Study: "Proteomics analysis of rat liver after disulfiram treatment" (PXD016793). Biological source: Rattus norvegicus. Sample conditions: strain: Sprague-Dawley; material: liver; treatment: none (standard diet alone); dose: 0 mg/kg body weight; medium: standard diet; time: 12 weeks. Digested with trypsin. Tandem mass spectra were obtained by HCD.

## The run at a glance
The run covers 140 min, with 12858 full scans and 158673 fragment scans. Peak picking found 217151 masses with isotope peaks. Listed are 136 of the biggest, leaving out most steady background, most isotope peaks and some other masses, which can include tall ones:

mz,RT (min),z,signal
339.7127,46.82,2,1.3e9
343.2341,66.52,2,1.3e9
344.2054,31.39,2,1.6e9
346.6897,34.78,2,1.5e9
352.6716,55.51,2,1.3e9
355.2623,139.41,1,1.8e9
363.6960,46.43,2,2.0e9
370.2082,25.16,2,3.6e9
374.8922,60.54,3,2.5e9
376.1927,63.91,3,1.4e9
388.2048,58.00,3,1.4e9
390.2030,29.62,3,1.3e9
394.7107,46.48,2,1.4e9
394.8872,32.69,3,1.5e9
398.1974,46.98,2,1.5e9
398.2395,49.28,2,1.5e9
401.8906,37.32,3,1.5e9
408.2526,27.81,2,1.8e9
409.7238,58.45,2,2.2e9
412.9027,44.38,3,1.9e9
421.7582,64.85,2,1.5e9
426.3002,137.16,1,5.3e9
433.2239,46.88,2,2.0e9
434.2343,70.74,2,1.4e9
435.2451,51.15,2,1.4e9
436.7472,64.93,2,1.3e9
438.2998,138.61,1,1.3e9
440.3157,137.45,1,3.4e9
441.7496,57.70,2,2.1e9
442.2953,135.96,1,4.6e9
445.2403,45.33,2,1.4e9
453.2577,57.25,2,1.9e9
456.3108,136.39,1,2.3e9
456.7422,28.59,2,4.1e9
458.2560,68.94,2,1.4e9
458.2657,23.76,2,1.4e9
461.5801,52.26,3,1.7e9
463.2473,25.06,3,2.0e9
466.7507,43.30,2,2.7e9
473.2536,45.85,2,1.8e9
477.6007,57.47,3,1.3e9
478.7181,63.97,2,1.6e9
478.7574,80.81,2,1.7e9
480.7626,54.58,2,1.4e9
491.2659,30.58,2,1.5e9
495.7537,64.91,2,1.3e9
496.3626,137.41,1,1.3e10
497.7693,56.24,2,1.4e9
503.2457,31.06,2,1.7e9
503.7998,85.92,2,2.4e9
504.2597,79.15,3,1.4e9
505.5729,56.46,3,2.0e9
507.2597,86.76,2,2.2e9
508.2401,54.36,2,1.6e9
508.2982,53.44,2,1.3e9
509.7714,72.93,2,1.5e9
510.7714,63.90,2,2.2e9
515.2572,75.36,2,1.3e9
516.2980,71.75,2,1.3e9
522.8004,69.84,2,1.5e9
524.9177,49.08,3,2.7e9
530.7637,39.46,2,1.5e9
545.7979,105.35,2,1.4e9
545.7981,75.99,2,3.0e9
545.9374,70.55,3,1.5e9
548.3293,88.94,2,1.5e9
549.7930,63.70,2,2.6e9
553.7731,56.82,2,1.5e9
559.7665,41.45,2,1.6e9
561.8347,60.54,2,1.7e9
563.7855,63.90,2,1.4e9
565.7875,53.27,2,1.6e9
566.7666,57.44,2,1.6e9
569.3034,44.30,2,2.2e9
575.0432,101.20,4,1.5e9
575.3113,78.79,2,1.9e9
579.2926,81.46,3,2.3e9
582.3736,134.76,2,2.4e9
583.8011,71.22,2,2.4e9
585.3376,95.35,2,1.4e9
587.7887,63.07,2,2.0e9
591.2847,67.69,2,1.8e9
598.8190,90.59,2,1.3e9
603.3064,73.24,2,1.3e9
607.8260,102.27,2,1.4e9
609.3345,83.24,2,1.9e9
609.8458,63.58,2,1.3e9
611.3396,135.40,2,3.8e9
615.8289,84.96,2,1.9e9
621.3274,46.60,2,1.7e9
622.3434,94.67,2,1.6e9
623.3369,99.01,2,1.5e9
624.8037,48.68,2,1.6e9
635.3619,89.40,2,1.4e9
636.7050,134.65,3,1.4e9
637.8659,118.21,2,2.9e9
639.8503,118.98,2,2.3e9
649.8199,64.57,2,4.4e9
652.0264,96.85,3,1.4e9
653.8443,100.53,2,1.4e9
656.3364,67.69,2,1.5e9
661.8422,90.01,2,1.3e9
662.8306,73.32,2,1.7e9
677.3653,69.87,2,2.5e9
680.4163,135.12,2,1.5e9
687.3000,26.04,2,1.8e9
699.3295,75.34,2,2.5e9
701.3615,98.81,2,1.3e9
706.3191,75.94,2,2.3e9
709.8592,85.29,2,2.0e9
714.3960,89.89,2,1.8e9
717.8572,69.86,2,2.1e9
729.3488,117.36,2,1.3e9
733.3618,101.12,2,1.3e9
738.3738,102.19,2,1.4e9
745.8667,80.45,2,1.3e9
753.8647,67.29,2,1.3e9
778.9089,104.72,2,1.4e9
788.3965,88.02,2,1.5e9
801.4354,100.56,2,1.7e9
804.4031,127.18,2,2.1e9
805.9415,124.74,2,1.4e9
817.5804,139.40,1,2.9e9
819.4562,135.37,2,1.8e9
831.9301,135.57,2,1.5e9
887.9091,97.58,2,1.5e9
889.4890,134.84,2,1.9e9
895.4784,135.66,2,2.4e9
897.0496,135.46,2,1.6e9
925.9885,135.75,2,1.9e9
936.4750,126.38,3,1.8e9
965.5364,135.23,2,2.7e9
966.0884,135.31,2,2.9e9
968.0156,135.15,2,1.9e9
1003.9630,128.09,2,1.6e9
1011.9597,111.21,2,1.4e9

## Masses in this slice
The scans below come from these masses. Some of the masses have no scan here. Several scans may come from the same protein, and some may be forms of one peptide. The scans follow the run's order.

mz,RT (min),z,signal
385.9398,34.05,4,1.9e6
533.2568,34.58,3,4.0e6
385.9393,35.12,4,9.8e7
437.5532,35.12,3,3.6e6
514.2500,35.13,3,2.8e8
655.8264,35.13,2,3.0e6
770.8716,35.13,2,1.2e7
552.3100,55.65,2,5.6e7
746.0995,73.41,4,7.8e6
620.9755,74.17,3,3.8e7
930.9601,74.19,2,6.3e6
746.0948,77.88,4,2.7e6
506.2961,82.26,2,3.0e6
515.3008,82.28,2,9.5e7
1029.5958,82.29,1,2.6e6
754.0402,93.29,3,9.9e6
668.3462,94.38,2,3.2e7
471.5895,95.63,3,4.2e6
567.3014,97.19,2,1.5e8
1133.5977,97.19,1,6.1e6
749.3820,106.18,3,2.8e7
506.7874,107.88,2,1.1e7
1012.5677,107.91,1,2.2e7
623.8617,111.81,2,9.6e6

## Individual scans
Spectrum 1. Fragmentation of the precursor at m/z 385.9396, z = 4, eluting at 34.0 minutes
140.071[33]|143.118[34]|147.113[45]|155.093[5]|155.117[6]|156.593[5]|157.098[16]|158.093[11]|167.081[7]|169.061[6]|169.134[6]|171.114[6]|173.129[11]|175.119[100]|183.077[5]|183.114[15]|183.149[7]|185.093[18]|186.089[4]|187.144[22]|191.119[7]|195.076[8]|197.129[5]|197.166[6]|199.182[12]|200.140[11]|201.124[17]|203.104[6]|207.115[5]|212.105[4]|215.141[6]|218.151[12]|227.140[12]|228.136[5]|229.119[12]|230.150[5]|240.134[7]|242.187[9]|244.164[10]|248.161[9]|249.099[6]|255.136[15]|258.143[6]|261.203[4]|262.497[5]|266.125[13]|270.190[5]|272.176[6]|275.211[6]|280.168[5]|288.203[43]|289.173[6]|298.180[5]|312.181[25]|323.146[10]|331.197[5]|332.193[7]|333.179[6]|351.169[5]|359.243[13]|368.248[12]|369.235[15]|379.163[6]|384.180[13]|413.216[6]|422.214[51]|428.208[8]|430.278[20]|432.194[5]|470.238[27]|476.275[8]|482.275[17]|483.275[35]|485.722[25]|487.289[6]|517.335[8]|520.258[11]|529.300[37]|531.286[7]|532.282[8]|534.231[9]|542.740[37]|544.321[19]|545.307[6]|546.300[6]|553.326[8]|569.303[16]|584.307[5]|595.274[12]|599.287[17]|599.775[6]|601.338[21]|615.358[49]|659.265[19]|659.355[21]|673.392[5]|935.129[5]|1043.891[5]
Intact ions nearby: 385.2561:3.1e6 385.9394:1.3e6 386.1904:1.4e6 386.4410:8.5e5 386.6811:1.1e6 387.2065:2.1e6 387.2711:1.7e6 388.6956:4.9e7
Sequence: ETILNDREEEHR (very high)
From: NADPH-dependent 3-keto-steroid reductase Hsd3b5 (Hsd3b5, P27364)
Fragment annotation:
- y2 2+, 156.593
- y1-NH3, 158.093
- y1, 175.119
- a2, 203.104
- y2, 312.181
- b7-NH3 2+, 413.216
- y6 2+, 428.208
- y7 2+, 485.722
- y8-NH3 2+, 534.231
- y8 2+, 542.740
- y9 2+, 599.287

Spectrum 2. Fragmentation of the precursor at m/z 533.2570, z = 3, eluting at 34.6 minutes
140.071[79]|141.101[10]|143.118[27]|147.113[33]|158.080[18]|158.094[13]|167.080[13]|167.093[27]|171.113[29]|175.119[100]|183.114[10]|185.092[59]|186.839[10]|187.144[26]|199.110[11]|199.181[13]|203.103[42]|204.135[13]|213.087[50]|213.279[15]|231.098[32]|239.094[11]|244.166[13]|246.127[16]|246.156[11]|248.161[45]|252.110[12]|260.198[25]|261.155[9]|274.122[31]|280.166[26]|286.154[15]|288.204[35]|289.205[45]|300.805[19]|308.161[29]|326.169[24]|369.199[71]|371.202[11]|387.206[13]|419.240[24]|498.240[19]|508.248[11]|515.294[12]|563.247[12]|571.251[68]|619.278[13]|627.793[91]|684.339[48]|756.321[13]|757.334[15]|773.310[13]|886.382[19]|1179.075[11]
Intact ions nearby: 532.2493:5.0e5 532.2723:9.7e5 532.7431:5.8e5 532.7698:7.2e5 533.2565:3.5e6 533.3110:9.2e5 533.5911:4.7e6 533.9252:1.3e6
Relative to scan 1, the neutral mass is about 57.02 Da heavier. Recurring here: that scan's y1. Shifted by that mass, divided by the ion's charge: that scan's y2 to 369.199, y8 2+ to 571.251, y9 2+ to 627.793.
Sequence: ETILNDREEEH[+57.0215]R (moderate)
From: NADPH-dependent 3-keto-steroid reductase Hsd3b5 (Hsd3b5, P27364), if the peptide is right
Fragment annotation:
- y1-NH3, 158.094
- y1, 175.119
- a2, 203.103
- b2-H2O, 213.087
- b2, 231.098
- b3-H2O, 326.169
- y2, 369.199
- y3, 498.240
- y8 2+, 571.251
- y9-NH3 2+, 619.278
- y9 2+, 627.793
- y10 2+, 684.339
- y5, 756.321

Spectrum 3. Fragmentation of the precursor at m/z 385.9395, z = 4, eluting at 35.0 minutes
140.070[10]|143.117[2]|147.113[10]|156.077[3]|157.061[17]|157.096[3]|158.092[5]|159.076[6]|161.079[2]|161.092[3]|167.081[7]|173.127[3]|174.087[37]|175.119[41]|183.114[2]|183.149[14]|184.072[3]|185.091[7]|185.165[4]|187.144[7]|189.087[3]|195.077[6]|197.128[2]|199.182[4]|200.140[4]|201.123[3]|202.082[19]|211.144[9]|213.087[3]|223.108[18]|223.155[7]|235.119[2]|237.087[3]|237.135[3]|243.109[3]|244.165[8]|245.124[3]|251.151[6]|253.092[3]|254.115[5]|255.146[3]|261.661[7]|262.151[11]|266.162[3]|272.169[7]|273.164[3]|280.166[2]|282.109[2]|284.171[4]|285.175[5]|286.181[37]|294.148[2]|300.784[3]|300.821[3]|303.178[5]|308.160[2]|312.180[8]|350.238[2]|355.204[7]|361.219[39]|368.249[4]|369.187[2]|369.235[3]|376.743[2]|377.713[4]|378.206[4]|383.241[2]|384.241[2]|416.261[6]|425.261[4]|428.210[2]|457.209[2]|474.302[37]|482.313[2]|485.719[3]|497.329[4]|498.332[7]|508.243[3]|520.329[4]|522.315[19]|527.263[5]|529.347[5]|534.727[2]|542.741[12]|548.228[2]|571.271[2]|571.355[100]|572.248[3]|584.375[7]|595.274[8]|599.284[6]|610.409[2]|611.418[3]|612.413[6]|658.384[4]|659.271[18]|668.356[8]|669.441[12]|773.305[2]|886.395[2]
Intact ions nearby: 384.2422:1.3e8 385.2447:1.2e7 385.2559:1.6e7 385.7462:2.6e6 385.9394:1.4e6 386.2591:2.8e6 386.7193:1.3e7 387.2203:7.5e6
Same precursor as scan 1. The peaks in common include that scan's y1, y2, y6 2+, y7 2+, y8 2+ and y9 2+.
Sequence: ETILNDREEEHR (high)
From: NADPH-dependent 3-keto-steroid reductase Hsd3b5 (Hsd3b5, P27364)
Fragment annotation:
- y1-NH3, 158.092
- y1, 175.119
- b2-H2O, 213.087
- y2, 312.180
- y6 2+, 428.210
- y7 2+, 485.719
- y8 2+, 542.741
- y9 2+, 599.284
Apparently also in the isolation window: NSPLVSR (2+, m/z 386.72): b2 202.082, y2 262.151, y3 361.219, y4 474.302, y5 571.355, y6 658.384

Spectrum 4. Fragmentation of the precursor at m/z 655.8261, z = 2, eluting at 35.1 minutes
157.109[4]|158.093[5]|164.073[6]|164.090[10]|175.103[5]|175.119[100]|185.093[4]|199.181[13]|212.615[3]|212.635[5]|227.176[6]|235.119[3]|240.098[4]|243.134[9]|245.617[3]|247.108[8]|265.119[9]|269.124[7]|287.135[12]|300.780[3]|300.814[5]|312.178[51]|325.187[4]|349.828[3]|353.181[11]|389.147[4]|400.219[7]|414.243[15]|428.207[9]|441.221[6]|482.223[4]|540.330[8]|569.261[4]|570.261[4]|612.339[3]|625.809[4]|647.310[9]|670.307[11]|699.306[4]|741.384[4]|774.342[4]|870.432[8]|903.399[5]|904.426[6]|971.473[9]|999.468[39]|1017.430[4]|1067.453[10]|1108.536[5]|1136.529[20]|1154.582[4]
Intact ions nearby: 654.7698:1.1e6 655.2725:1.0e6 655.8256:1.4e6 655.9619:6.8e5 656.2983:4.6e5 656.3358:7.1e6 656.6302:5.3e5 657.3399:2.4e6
Relative to scan 3, the neutral mass is about 230.09 Da lighter. The two peak together, so the shorter may have broken off the longer in the ion source. The peaks in common include scan 3's y1, y2 and y6 2+.
Sequence: ILNDREEEHR (very high)
From: NADPH-dependent 3-keto-steroid reductase Hsd3b5 (Hsd3b5, P27364)
Fragment annotation:
- y1-H2O, 157.109
- y1-NH3, 158.093
- y1, 175.119
- a2, 199.181
- b2, 227.176
- y2, 312.178
- y6 2+, 428.207
- y3, 441.221
- y4, 570.261
- b5, 612.339
- prec-NH3 2+, 647.310
- y5, 699.306
- b6, 741.384
- b7, 870.432
- a8, 971.473
- b8, 999.468
- y8-NH3, 1067.453
- a9, 1108.536
- b9, 1136.529

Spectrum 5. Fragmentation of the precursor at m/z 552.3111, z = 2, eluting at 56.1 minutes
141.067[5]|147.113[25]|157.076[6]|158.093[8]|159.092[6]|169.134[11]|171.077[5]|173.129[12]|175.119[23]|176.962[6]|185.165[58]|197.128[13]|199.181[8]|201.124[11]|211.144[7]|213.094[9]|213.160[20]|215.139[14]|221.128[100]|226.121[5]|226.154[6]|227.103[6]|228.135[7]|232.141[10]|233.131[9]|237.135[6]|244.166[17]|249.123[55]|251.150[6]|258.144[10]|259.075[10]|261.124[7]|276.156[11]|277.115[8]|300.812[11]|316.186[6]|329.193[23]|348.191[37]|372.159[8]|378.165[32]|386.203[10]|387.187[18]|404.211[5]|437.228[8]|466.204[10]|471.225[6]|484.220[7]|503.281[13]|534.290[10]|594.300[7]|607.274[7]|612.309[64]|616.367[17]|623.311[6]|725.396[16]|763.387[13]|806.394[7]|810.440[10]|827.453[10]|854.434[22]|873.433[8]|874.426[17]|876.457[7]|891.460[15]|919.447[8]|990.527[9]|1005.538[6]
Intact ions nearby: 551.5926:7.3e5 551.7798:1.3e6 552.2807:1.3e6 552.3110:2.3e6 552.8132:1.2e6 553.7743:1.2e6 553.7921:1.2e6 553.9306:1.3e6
Sequence: IVQM[+15.9949]LVQEK (very high)
From: NADPH-dependent 3-keto-steroid reductase Hsd3b5 (Hsd3b5, P27364)
Fragment annotation:
- y1, 147.113
- a2, 185.165
- b2, 213.160
- y2-H2O, 258.144
- y2, 276.156
- y3-H2O, 386.203
- y3-NH3, 387.187
- y3, 404.211
- y7-H2O 2+, 437.228
- b4-NH3, 471.225
- y4, 503.281
- y5, 616.367
- y7-NH3, 874.426
- y7, 891.460
- y8, 990.527

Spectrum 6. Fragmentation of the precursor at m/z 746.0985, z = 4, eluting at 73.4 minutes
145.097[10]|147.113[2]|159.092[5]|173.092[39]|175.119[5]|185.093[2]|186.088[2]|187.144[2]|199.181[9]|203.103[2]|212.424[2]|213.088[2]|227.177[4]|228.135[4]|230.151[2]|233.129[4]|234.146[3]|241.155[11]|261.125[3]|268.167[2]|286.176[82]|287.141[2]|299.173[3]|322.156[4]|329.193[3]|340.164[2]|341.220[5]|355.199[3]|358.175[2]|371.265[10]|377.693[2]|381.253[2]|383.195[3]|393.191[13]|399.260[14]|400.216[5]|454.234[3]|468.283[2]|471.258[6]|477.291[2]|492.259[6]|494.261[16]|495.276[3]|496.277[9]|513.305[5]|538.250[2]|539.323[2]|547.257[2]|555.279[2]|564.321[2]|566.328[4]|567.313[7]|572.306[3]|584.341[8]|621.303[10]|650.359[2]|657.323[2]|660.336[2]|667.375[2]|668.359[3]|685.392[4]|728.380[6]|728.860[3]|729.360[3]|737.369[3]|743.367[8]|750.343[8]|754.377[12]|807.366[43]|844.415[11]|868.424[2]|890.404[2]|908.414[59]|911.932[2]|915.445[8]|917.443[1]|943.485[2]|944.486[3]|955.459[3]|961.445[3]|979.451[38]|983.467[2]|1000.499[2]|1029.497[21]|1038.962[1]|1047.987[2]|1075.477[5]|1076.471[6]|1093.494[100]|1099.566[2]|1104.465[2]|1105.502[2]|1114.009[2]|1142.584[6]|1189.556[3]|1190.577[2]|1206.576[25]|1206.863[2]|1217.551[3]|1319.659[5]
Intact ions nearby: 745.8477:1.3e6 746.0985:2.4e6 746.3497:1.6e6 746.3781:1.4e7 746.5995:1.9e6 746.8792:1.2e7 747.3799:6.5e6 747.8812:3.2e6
Sequence: ETILNDREEEHRESTWSNPYPYSK picked at isotope +1 (high)
From: NADPH-dependent 3-keto-steroid reductase Hsd3b5 (Hsd3b5, P27364)
Fragment annotation:
- y1, 147.113
- imm W, 159.092
- a2, 203.103
- b2-H2O, 213.088
- y2, 234.146
- y6 2+, 377.693
- y4, 494.261
- y5, 657.323
- y6, 754.377
- y7, 868.424
- b15-NH3 2+, 911.932
- y22 3+, 917.443
- y8, 955.459
- b17-H2O 2+, 1047.987
- b18-NH3 2+, 1105.502
- b18 2+, 1114.009

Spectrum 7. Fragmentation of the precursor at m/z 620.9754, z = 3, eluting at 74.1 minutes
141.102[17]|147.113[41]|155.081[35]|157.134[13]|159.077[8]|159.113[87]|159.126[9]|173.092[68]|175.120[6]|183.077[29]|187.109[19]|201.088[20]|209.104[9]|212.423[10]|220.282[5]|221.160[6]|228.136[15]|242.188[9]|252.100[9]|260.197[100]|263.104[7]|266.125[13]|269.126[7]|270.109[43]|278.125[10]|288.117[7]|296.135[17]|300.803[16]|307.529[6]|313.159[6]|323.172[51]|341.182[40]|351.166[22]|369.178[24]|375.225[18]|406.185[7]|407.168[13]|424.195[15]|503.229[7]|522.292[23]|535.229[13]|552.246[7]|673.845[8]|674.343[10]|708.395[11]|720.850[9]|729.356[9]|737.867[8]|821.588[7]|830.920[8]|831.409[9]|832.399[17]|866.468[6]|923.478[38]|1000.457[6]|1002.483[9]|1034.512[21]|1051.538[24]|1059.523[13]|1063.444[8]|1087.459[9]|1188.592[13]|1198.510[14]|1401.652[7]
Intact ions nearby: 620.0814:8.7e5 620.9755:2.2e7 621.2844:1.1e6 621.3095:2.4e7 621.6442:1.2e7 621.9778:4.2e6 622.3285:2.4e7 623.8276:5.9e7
Sequence: EASVQSAHQGGTSVFDLK (very high)
From: Solute carrier family 22 member 18 (Slc67a1, Q6AY78)
Fragment annotation:
- y1, 147.113
- internal-AS, 159.077
- internal-SV-CO, 159.113
- a2, 173.092
- b2-H2O, 183.077
- internal-SV, 187.109
- b2, 201.088
- internal-AH, 209.104
- internal-VQ, 228.136
- y2-H2O, 242.188
- y2, 260.197
- internal-FD, 263.104
- internal-HQ, 266.125
- b3-H2O, 270.109
- internal-SAH-H2O, 278.125
- b3, 288.117
- internal-SAH, 296.135
- b4-H2O, 369.178
- y3, 375.225
- internal-QSAH, 424.195
- y4, 522.292
- y13 2+, 673.845
- y13 2+ 13C, 674.343
- y6, 708.395
- y14-NH3 2+, 729.356
- y14 2+, 737.867
- y16 2+, 830.920
- y8, 866.468
- y9, 923.478
- y10-NH3, 1034.512
- y10, 1051.538
- y11, 1188.592

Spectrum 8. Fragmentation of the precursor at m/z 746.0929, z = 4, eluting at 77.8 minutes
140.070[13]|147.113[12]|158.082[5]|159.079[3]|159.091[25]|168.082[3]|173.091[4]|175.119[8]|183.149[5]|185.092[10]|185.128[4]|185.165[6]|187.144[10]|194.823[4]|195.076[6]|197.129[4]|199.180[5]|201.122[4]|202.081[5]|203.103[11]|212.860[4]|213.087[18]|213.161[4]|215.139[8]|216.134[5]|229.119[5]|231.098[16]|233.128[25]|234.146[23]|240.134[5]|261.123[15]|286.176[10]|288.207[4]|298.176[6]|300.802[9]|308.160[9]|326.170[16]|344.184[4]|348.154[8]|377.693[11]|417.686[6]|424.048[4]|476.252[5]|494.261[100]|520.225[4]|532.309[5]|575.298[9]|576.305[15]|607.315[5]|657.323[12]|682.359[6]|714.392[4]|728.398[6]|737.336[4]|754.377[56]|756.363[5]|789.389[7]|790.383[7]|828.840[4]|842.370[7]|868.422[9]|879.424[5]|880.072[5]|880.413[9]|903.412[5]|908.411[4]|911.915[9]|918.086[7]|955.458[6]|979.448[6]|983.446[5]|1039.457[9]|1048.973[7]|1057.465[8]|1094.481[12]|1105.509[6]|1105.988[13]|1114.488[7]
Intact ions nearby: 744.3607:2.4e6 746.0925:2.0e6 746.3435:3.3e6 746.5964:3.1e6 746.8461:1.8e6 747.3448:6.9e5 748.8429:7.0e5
Sequence: ETILN[+0.9840]DREEEHRESTWSNPYPYSK (moderate)
From: NADPH-dependent 3-keto-steroid reductase Hsd3b5 (Hsd3b5, P27364), if the peptide is right
Fragment annotation:
- y1, 147.113
- imm W, 159.091
- internal-TI-CO, 187.144
- internal-TI-H2O, 197.129
- internal-LN[+0.9840]-CO, 201.122
- internal-SN, 202.081
- a2, 203.103
- b2-H2O, 213.087
- internal-TI, 215.139
- y2-H2O, 216.134
- internal-LN[+0.9840], 229.119
- b2, 231.098
- internal-PY-CO, 233.128
- y2, 234.146
- internal-PY, 261.123
- b3-H2O, 326.170
- b3, 344.184
- internal-PYS, 348.154
- y6 2+, 377.693
- y4-H2O, 476.252
- y4, 494.261
- y5, 657.323
- y6, 754.377
- y20 3+, 842.370
- y7, 868.422
- y21 3+, 880.072
- y21 3+ 13C, 880.413
- b15-H2O 2+, 911.915
- y8, 955.458
- b17-NH3 2+, 1048.973
- b17 2+, 1057.465
- b18-NH3 2+, 1105.988
- b18 2+, 1114.488

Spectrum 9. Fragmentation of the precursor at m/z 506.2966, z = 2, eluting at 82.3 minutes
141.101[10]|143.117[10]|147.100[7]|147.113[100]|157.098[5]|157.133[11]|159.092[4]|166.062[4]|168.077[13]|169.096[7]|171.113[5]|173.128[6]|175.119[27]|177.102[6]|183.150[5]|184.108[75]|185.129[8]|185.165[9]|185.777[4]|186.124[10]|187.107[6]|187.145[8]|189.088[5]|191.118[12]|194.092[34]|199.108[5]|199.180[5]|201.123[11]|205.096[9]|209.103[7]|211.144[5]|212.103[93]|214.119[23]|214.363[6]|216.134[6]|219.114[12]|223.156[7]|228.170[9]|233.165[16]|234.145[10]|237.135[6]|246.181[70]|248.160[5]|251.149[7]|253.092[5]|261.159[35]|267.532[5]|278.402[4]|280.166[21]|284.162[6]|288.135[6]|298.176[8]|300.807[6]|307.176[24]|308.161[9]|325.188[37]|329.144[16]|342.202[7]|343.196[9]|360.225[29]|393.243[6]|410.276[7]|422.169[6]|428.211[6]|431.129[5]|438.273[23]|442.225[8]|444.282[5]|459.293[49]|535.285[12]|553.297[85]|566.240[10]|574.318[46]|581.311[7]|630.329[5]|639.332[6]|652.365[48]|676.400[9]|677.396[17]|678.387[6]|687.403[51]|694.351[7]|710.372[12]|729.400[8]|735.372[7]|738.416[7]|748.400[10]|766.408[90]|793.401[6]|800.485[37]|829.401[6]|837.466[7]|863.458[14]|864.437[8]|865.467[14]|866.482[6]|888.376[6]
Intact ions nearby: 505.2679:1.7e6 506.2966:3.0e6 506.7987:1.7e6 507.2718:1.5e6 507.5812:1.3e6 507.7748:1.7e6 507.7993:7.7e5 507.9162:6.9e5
Sequence: QT[-18.0106]ILDVNVK (high)
From: NADPH-dependent 3-keto-steroid reductase Hsd3b5 (Hsd3b5, P27364)
Fragment annotation:
- y1, 147.113
- a2, 184.108
- internal-VN-CO, 186.124
- b2-H2O, 194.092
- b2, 212.103
- internal-VN, 214.119
- y2-H2O, 228.170
- y2, 246.181
- b3-H2O, 307.176
- b3-NH3, 308.161
- b3, 325.188
- internal-DVN, 329.144
- internal-ILD, 342.202
- y3-NH3, 343.196
- y3, 360.225
- a4, 410.276
- internal-DVNV, 428.211
- b4, 438.273
- y4, 459.293
- b5-H2O, 535.285
- b5, 553.297
- y5, 574.318
- b6, 652.365
- y6, 687.403
- a7, 738.416
- b7-H2O, 748.400
- b7, 766.408
- y7, 800.485

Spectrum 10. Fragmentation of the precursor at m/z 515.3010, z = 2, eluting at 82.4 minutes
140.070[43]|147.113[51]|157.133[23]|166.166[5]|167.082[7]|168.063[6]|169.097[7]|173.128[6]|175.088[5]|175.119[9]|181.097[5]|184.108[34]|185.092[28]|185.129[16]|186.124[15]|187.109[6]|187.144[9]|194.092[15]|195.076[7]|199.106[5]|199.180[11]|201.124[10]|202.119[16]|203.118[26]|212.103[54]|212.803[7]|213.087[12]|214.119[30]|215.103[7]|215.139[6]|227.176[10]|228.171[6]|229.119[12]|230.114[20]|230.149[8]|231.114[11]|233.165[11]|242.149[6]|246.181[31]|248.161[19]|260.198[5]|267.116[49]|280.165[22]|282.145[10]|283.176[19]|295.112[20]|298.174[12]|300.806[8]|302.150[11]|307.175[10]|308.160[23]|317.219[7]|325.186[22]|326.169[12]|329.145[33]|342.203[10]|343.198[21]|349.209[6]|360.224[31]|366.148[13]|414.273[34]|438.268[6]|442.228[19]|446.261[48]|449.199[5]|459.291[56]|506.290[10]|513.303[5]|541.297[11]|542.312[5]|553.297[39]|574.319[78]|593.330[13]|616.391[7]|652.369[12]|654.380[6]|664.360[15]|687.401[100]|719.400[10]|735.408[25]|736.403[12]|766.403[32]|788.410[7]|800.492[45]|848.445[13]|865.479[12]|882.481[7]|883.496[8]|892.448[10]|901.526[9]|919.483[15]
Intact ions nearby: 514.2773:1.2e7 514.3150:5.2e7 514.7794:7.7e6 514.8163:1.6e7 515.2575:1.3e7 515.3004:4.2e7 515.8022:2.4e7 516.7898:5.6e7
Relative to scan 9, this peptide measures about 18.01 Da heavier. Recurring here: scan 9's y1, y2, y3, y4, y5, y6 and y7. Shifted by that mass: that scan's b2 to 230.114, b3 to 343.198.
Sequence: QTILDVNVK (very high)
From: NADPH-dependent 3-keto-steroid reductase Hsd3b5 (Hsd3b5, P27364)
Fragment annotation:
- y1, 147.113
- internal-VN-CO, 186.124
- internal-DV-CO, 187.109
- internal-TI-CO, 187.144
- internal-IL-CO, 199.180
- internal-LD-CO, 201.124
- a2, 202.119
- b2-H2O, 212.103
- b2-NH3, 213.087
- internal-VN, 214.119
- internal-DV, 215.103
- internal-TI, 215.139
- internal-IL, 227.176
- y2-H2O, 228.171
- internal-LD, 229.119
- b2, 230.114
- y4 2+, 230.149
- y2, 246.181
- b3-H2O, 325.186
- b3-NH3, 326.169
- internal-DVN, 329.145
- internal-ILD, 342.203
- b3, 343.198
- y3, 360.224
- b4-H2O, 438.268
- internal-LDVN, 442.228
- y4, 459.291
- prec-H2O 2+, 506.290
- b5-H2O, 553.297
- y5, 574.319
- b6-H2O, 652.369
- y6, 687.401
- b7-H2O, 766.403
- y7, 800.492
- b8-H2O, 865.479
- b8, 883.496
- y8, 901.526
Apparently also in the isolation window: M[+15.9949]FAAFPTTK (2+, m/z 515.26): y2 248.161, b2 295.112, y3 349.209, b3 366.148, y4 446.261, y5 593.330

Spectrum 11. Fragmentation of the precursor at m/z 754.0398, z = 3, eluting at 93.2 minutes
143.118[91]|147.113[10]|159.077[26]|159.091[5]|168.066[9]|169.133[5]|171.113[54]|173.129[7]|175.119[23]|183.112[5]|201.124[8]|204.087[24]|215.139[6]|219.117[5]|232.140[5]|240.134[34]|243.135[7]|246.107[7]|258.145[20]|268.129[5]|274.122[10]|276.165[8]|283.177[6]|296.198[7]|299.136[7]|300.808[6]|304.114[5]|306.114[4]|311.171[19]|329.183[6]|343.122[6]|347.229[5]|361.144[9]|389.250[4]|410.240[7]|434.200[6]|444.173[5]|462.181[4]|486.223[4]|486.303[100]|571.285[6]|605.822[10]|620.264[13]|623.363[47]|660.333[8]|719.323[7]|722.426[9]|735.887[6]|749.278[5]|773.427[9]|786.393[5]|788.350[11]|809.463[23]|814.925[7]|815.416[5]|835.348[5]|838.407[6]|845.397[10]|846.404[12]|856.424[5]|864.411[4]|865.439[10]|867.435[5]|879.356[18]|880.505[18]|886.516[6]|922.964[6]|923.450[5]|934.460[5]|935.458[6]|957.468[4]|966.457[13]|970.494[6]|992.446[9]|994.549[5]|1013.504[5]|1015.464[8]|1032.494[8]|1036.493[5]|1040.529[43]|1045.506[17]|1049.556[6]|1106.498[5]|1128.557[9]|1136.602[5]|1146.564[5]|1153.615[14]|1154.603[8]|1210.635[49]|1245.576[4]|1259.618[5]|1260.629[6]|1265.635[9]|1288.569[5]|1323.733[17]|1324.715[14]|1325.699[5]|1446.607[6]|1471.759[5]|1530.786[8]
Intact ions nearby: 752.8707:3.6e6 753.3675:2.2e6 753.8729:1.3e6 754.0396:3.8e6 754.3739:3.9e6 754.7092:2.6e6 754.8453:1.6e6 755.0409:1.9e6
Sequence: AVSASDTGTM[+15.9949]LGLC[+57.0215]ASVHPLTR (very high)
From: Solute carrier family 22 member 18 (Slc67a1, Q6AY78)
Fragment annotation:
- a2, 143.118
- internal-SA, 159.077
- b2, 171.113
- y1, 175.119
- internal-LT, 215.139
- b3-H2O, 240.134
- internal-SAS, 246.107
- b3, 258.145
- internal-LC[+57.0215], 274.122
- y2, 276.165
- internal-SDT, 304.114
- internal-GTM[+15.9949], 306.114
- b4-H2O, 311.171
- b4, 329.183
- y3, 389.250
- y4, 486.303
- y11 2+, 605.822
- y5, 623.363
- y6, 722.426
- y13 2+, 735.887
- y7, 809.463
- y15 2+, 814.925
- y16 2+, 865.439
- y8, 880.505
- y17 2+, 922.964
- y18-H2O 2+, 957.468
- y20-CH4SO 2+, 1013.504
- y20-H2O 2+, 1036.493
- y9, 1040.529
- y20 2+, 1045.506
- y10, 1153.615
- y11, 1210.635
- y12, 1323.733

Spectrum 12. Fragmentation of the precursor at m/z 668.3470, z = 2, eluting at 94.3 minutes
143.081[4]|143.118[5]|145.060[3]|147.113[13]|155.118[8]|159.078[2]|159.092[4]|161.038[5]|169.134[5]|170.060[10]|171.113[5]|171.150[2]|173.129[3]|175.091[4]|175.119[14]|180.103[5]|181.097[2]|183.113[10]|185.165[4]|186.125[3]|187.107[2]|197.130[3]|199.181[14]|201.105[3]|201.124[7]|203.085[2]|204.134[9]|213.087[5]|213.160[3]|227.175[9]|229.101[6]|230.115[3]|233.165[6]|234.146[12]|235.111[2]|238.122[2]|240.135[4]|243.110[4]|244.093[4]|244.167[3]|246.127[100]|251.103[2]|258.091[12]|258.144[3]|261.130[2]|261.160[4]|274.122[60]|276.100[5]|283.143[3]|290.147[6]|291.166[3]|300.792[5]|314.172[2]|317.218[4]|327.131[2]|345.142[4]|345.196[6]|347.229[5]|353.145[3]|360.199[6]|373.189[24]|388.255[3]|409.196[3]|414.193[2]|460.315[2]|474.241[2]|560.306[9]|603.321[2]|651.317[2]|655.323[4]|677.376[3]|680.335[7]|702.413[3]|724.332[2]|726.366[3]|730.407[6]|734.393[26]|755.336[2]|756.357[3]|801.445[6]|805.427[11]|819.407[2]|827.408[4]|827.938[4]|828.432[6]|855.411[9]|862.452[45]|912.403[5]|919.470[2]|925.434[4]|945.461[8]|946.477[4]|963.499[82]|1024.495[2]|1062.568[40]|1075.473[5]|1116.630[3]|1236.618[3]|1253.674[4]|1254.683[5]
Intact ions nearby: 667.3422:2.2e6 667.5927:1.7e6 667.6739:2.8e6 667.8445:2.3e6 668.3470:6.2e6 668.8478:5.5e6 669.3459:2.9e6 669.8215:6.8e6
Sequence: C[+57.0215]LVTGAGGFLGQR (very high)
From: NADPH-dependent 3-keto-steroid reductase Hsd3b5 (Hsd3b5, P27364) (or a close relative)
Fragment annotation:
- internal-LG-CO, 143.118
- internal-TG, 159.078
- internal-LG, 171.113
- internal-VT-CO, 173.129
- y1, 175.119
- internal-VT-H2O, 183.113
- internal-LV-CO, 185.165
- internal-VT, 201.124
- internal-LV, 213.160
- internal-TGA, 230.115
- internal-FL-CO, 233.165
- internal-VTG-H2O, 240.135
- internal-GAGG, 243.110
- a2, 246.127
- internal-VTG, 258.144
- internal-FL, 261.160
- b2, 274.122
- a3, 345.196
- y3, 360.199
- b3, 373.189
- b4, 474.241
- y5-NH3, 603.321
- y6, 677.376
- y7, 734.393
- y8, 805.427
- y9, 862.452
- y10-NH3, 946.477
- y10, 963.499
- y11, 1062.568

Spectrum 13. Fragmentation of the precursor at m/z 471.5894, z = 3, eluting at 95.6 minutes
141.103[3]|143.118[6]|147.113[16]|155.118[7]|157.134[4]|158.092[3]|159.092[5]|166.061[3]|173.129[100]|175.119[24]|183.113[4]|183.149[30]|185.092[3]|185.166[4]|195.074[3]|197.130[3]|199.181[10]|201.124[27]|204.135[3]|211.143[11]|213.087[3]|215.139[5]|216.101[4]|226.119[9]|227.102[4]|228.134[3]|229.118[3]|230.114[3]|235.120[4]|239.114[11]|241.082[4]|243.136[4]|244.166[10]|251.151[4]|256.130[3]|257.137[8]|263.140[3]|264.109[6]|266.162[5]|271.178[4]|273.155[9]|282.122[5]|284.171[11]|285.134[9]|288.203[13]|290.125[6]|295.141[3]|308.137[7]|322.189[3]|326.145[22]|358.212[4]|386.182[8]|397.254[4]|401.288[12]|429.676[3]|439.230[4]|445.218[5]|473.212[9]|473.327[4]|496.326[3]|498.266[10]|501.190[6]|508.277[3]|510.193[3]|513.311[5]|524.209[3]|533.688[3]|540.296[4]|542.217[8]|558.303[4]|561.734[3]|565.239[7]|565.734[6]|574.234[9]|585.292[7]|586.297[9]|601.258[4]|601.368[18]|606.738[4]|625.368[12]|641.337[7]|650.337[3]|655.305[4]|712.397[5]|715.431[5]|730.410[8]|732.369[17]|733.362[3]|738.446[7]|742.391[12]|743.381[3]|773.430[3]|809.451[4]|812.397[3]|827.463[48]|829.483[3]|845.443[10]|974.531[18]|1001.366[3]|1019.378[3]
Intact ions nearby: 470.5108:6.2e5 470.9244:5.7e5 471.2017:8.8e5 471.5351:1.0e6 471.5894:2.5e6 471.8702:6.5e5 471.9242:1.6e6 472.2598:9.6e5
Sequence: LSTHFPEEALLR (very high)
From: a variant or close relative of Solute carrier family 22 member 18 (Slc67a1, Q6AY78)
Fragment annotation:
- y1-NH3, 158.092
- a2, 173.129
- y1, 175.119
- b2-H2O, 183.113
- b2, 201.124
- y2-NH3, 271.178
- y2, 288.203
- internal-STH-H2O, 308.137
- internal-STH, 326.145
- internal-THF, 386.182
- y3, 401.288
- b4, 439.230
- internal-STHF, 473.212
- a5, 558.303
- b5, 586.297
- y5, 601.368
- y11-H2O 2+, 641.337
- y11 2+, 650.337
- y6-H2O, 712.397
- y6, 730.410
- y7-H2O, 809.451
- b7, 812.397
- y7, 827.463
- y8, 974.531

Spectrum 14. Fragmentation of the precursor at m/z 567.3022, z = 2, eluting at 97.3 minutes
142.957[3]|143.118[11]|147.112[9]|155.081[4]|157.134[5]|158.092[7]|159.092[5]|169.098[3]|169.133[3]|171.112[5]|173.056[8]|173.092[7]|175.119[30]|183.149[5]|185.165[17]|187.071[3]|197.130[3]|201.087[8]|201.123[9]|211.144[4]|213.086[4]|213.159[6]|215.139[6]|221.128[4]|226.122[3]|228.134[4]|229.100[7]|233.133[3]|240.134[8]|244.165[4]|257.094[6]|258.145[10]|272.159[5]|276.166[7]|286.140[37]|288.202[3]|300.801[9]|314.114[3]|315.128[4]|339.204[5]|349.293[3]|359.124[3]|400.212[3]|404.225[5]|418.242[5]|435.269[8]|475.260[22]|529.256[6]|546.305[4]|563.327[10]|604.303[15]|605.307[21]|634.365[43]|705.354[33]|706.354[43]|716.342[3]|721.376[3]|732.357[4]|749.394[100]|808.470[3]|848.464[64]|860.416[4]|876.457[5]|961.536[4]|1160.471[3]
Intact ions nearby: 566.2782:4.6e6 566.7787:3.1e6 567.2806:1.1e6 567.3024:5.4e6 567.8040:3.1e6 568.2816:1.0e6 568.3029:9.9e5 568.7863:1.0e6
Sequence: GDIVDAQFLR (very high)
From: NADPH-dependent 3-keto-steroid reductase Hsd3b5 (Hsd3b5, P27364)
Fragment annotation:
- y1-NH3, 158.092
- b2, 173.056
- y1, 175.119
- internal-IV-CO, 185.165
- internal-DA, 187.071
- internal-IV, 213.159
- a3, 258.145
- b3, 286.140
- y2, 288.202
- internal-DAQ, 315.128
- y3-NH3, 418.242
- y3, 435.269
- y4-NH3, 546.305
- y4, 563.327
- y5, 634.365
- y6-NH3, 732.357
- y6, 749.394
- y7, 848.464
- y8, 961.536

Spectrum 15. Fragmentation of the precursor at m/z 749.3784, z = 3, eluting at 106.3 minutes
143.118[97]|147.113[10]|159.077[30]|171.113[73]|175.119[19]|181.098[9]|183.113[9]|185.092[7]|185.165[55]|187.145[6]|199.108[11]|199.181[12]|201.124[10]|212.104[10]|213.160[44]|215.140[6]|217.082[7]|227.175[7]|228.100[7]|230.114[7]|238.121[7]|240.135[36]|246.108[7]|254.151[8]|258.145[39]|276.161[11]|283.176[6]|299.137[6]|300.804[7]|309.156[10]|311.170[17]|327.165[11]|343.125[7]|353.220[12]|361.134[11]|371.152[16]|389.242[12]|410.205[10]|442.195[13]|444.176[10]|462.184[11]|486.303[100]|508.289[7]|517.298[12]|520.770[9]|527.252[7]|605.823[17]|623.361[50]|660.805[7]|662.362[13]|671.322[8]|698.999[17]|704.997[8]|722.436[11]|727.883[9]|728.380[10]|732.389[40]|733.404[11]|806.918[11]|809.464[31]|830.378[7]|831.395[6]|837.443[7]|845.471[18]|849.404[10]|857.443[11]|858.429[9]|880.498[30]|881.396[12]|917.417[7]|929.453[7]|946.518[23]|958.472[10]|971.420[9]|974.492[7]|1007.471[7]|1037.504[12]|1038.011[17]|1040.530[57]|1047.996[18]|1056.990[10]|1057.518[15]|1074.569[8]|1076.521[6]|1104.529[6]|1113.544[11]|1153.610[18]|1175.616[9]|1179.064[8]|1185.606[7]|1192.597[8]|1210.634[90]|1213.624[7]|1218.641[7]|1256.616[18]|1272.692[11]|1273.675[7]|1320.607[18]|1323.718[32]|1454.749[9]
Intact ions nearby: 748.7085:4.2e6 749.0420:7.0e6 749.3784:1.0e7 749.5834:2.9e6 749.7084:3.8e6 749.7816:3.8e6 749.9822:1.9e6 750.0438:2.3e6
Sequence: AVSASDTGTMLGLC[+57.0215]ASVHPLTR picked at isotope +2 (very high)
From: Solute carrier family 22 member 18 (Slc67a1, Q6AY78)
Fragment annotation:
- a2, 143.118
- internal-SA, 159.077
- b2, 171.113
- y1, 175.119
- internal-LT-CO, 187.145
- internal-LT, 215.140
- internal-DT, 217.082
- internal-SAS-H2O, 228.100
- b3-H2O, 240.135
- internal-SAS, 246.108
- b3, 258.145
- b4-H2O, 311.170
- internal-SASD, 361.134
- y4, 486.303
- y9 2+, 520.770
- y11 2+, 605.823
- y5, 623.361
- y12 2+, 662.362
- y6, 722.436
- y13 2+, 727.883
- y13 2+ 13C, 728.380
- y15 2+, 806.918
- y7, 809.464
- y16 2+, 857.443
- y8, 880.498
- y18 2+, 958.472
- y20 2+, 1037.504
- y20 2+ 13C, 1038.011
- y9, 1040.530
- y10, 1153.610
- y11, 1210.634
- y12, 1323.718
- y13, 1454.749

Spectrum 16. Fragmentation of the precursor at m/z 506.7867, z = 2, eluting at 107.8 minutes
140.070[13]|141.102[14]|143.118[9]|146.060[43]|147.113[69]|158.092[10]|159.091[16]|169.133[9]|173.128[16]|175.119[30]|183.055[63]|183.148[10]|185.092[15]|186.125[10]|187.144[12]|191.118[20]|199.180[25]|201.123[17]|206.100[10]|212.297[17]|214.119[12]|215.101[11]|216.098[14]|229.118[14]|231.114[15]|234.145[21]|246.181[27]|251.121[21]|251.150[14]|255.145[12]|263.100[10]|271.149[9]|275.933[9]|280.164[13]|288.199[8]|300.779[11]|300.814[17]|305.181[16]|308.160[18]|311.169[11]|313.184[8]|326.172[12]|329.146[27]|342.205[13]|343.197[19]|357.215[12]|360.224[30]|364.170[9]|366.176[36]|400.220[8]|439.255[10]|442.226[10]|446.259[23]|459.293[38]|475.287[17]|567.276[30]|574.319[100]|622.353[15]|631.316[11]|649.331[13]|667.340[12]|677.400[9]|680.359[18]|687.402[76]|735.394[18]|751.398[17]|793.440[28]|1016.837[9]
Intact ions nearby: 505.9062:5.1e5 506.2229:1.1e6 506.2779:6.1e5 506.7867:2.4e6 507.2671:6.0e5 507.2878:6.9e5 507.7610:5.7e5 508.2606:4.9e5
Relative to scan 10, this peptide measures about 17.03 Da lighter. The peaks in common include scan 10's y1, y2, y3, y4, y5 and y6. Shifted by that mass: that scan's b3 to 326.172.
Sequence: [-17.0265]-QTILDVNVK (very high)
From: NADPH-dependent 3-keto-steroid reductase Hsd3b5 (Hsd3b5, P27364)
Fragment annotation:
- y1, 147.113
- a2, 185.092
- y2, 246.181
- b3-H2O, 308.160
- b3, 326.172
- internal-DVN, 329.146
- internal-ILD, 342.205
- y3-NH3, 343.197
- y3, 360.224
- b4, 439.255
- internal-LDVN, 442.226
- y4, 459.293
- y5, 574.319
- y6, 687.402

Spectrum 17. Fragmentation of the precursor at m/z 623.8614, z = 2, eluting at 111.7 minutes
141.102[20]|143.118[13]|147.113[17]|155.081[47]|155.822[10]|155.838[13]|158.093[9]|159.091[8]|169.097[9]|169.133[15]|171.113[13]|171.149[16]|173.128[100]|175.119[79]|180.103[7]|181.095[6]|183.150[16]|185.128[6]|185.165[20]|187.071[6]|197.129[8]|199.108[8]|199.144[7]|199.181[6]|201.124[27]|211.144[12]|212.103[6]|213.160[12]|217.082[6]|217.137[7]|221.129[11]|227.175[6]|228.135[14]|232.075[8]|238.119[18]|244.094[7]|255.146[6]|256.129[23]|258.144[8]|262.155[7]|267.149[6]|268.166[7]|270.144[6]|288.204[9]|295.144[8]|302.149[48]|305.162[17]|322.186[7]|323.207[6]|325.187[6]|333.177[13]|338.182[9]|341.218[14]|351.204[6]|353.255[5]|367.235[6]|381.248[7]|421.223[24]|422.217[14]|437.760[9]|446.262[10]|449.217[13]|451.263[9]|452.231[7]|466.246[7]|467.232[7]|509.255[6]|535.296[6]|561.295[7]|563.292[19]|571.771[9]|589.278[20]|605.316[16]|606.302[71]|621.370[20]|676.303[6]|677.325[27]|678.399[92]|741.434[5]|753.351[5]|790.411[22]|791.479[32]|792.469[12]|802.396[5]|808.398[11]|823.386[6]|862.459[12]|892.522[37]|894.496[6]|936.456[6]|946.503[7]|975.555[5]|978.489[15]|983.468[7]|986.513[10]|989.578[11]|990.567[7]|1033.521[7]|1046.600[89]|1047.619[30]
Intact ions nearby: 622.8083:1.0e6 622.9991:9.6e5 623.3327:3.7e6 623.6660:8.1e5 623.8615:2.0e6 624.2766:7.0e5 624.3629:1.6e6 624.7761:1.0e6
Sequence: TVGPTLGGLLYR (very high)
From: Solute carrier family 22 member 18 (Slc67a1, Q6AY78)
Fragment annotation:
- y1-NH3, 158.093
- a2, 173.128
- y1, 175.119
- b2, 201.124
- internal-LGG, 228.135
- internal-GPT-H2O, 238.119
- internal-GPT, 256.129
- b3, 258.144
- y2, 338.182
- internal-LGGL, 341.218
- y8-H2O 2+, 437.760
- y3, 451.263
- y5, 621.370
- y6, 678.399
- y7, 791.479
- y8, 892.522
- y9, 989.578
- y10, 1046.600
Apparently also in the isolation window: VNHALSEGLGVIAC[+57.0215]IGEK (3+, m/z 623.00): y1 147.113, y3 333.177, b4 422.217, y4 446.262, b5 535.296, y6 677.325, y7 790.411, b8 808.398, y9 946.503

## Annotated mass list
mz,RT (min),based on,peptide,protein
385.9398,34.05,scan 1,ETILNDREEEHR,Hsd3b5
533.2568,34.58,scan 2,ETILNDREEEH[+57.0215]R (uncertain),"Hsd3b5, if the peptide is right"
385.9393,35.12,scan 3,ETILNDREEEHR,Hsd3b5
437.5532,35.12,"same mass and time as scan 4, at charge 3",ILNDREEEHR,Hsd3b5
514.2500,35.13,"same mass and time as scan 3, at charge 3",ETILNDREEEHR,Hsd3b5
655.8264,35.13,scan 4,ILNDREEEHR,Hsd3b5
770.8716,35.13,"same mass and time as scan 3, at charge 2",ETILNDREEEHR,Hsd3b5
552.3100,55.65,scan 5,IVQM[+15.9949]LVQEK,Hsd3b5
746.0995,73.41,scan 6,ETILNDREEEHRESTWSNPYPYSK picked at isotope +1,Hsd3b5
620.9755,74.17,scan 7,EASVQSAHQGGTSVFDLK,Slc67a1
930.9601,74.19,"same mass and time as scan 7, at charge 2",EASVQSAHQGGTSVFDLK,Slc67a1
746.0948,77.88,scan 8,ETILN[+0.9840]DREEEHRESTWSNPYPYSK (uncertain),"Hsd3b5, if the peptide is right"
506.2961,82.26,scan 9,QT[-18.0106]ILDVNVK,Hsd3b5
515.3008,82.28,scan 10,QTILDVNVK,Hsd3b5
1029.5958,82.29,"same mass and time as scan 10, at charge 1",QTILDVNVK,Hsd3b5
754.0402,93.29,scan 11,AVSASDTGTM[+15.9949]LGLC[+57.0215]ASVHPLTR,Slc67a1
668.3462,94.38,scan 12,C[+57.0215]LVTGAGGFLGQR,Hsd3b5 (or a close relative)
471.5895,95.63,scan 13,LSTHFPEEALLR,a variant or close relative of Slc67a1
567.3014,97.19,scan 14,GDIVDAQFLR,Hsd3b5
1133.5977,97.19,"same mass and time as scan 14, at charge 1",GDIVDAQFLR,Hsd3b5
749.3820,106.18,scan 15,AVSASDTGTMLGLC[+57.0215]ASVHPLTR picked at isotope +2,Slc67a1
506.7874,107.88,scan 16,[-17.0265]-QTILDVNVK,Hsd3b5
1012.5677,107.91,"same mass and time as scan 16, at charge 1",[-17.0265]-QTILDVNVK,Hsd3b5
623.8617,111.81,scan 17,TVGPTLGGLLYR,Slc67a1

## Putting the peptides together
- Scans 1, 3, 4, 5, 6, 9, 10, 12, 14 and 16: 7 peptides of NADPH-dependent 3-keto-steroid reductase Hsd3b5 (Hsd3b5, P27364). These scans cover residues 6-27, 61-70, 95-103 and 136-159 of its 373 residues. 1 of the peptides could also come from a close relative. Scans 2 and 8 may belong here too.
- Scans 7, 11, 13, 15 and 17: 4 peptides of Solute carrier family 22 member 18 (Slc67a1, Q6AY78) or of its close relatives.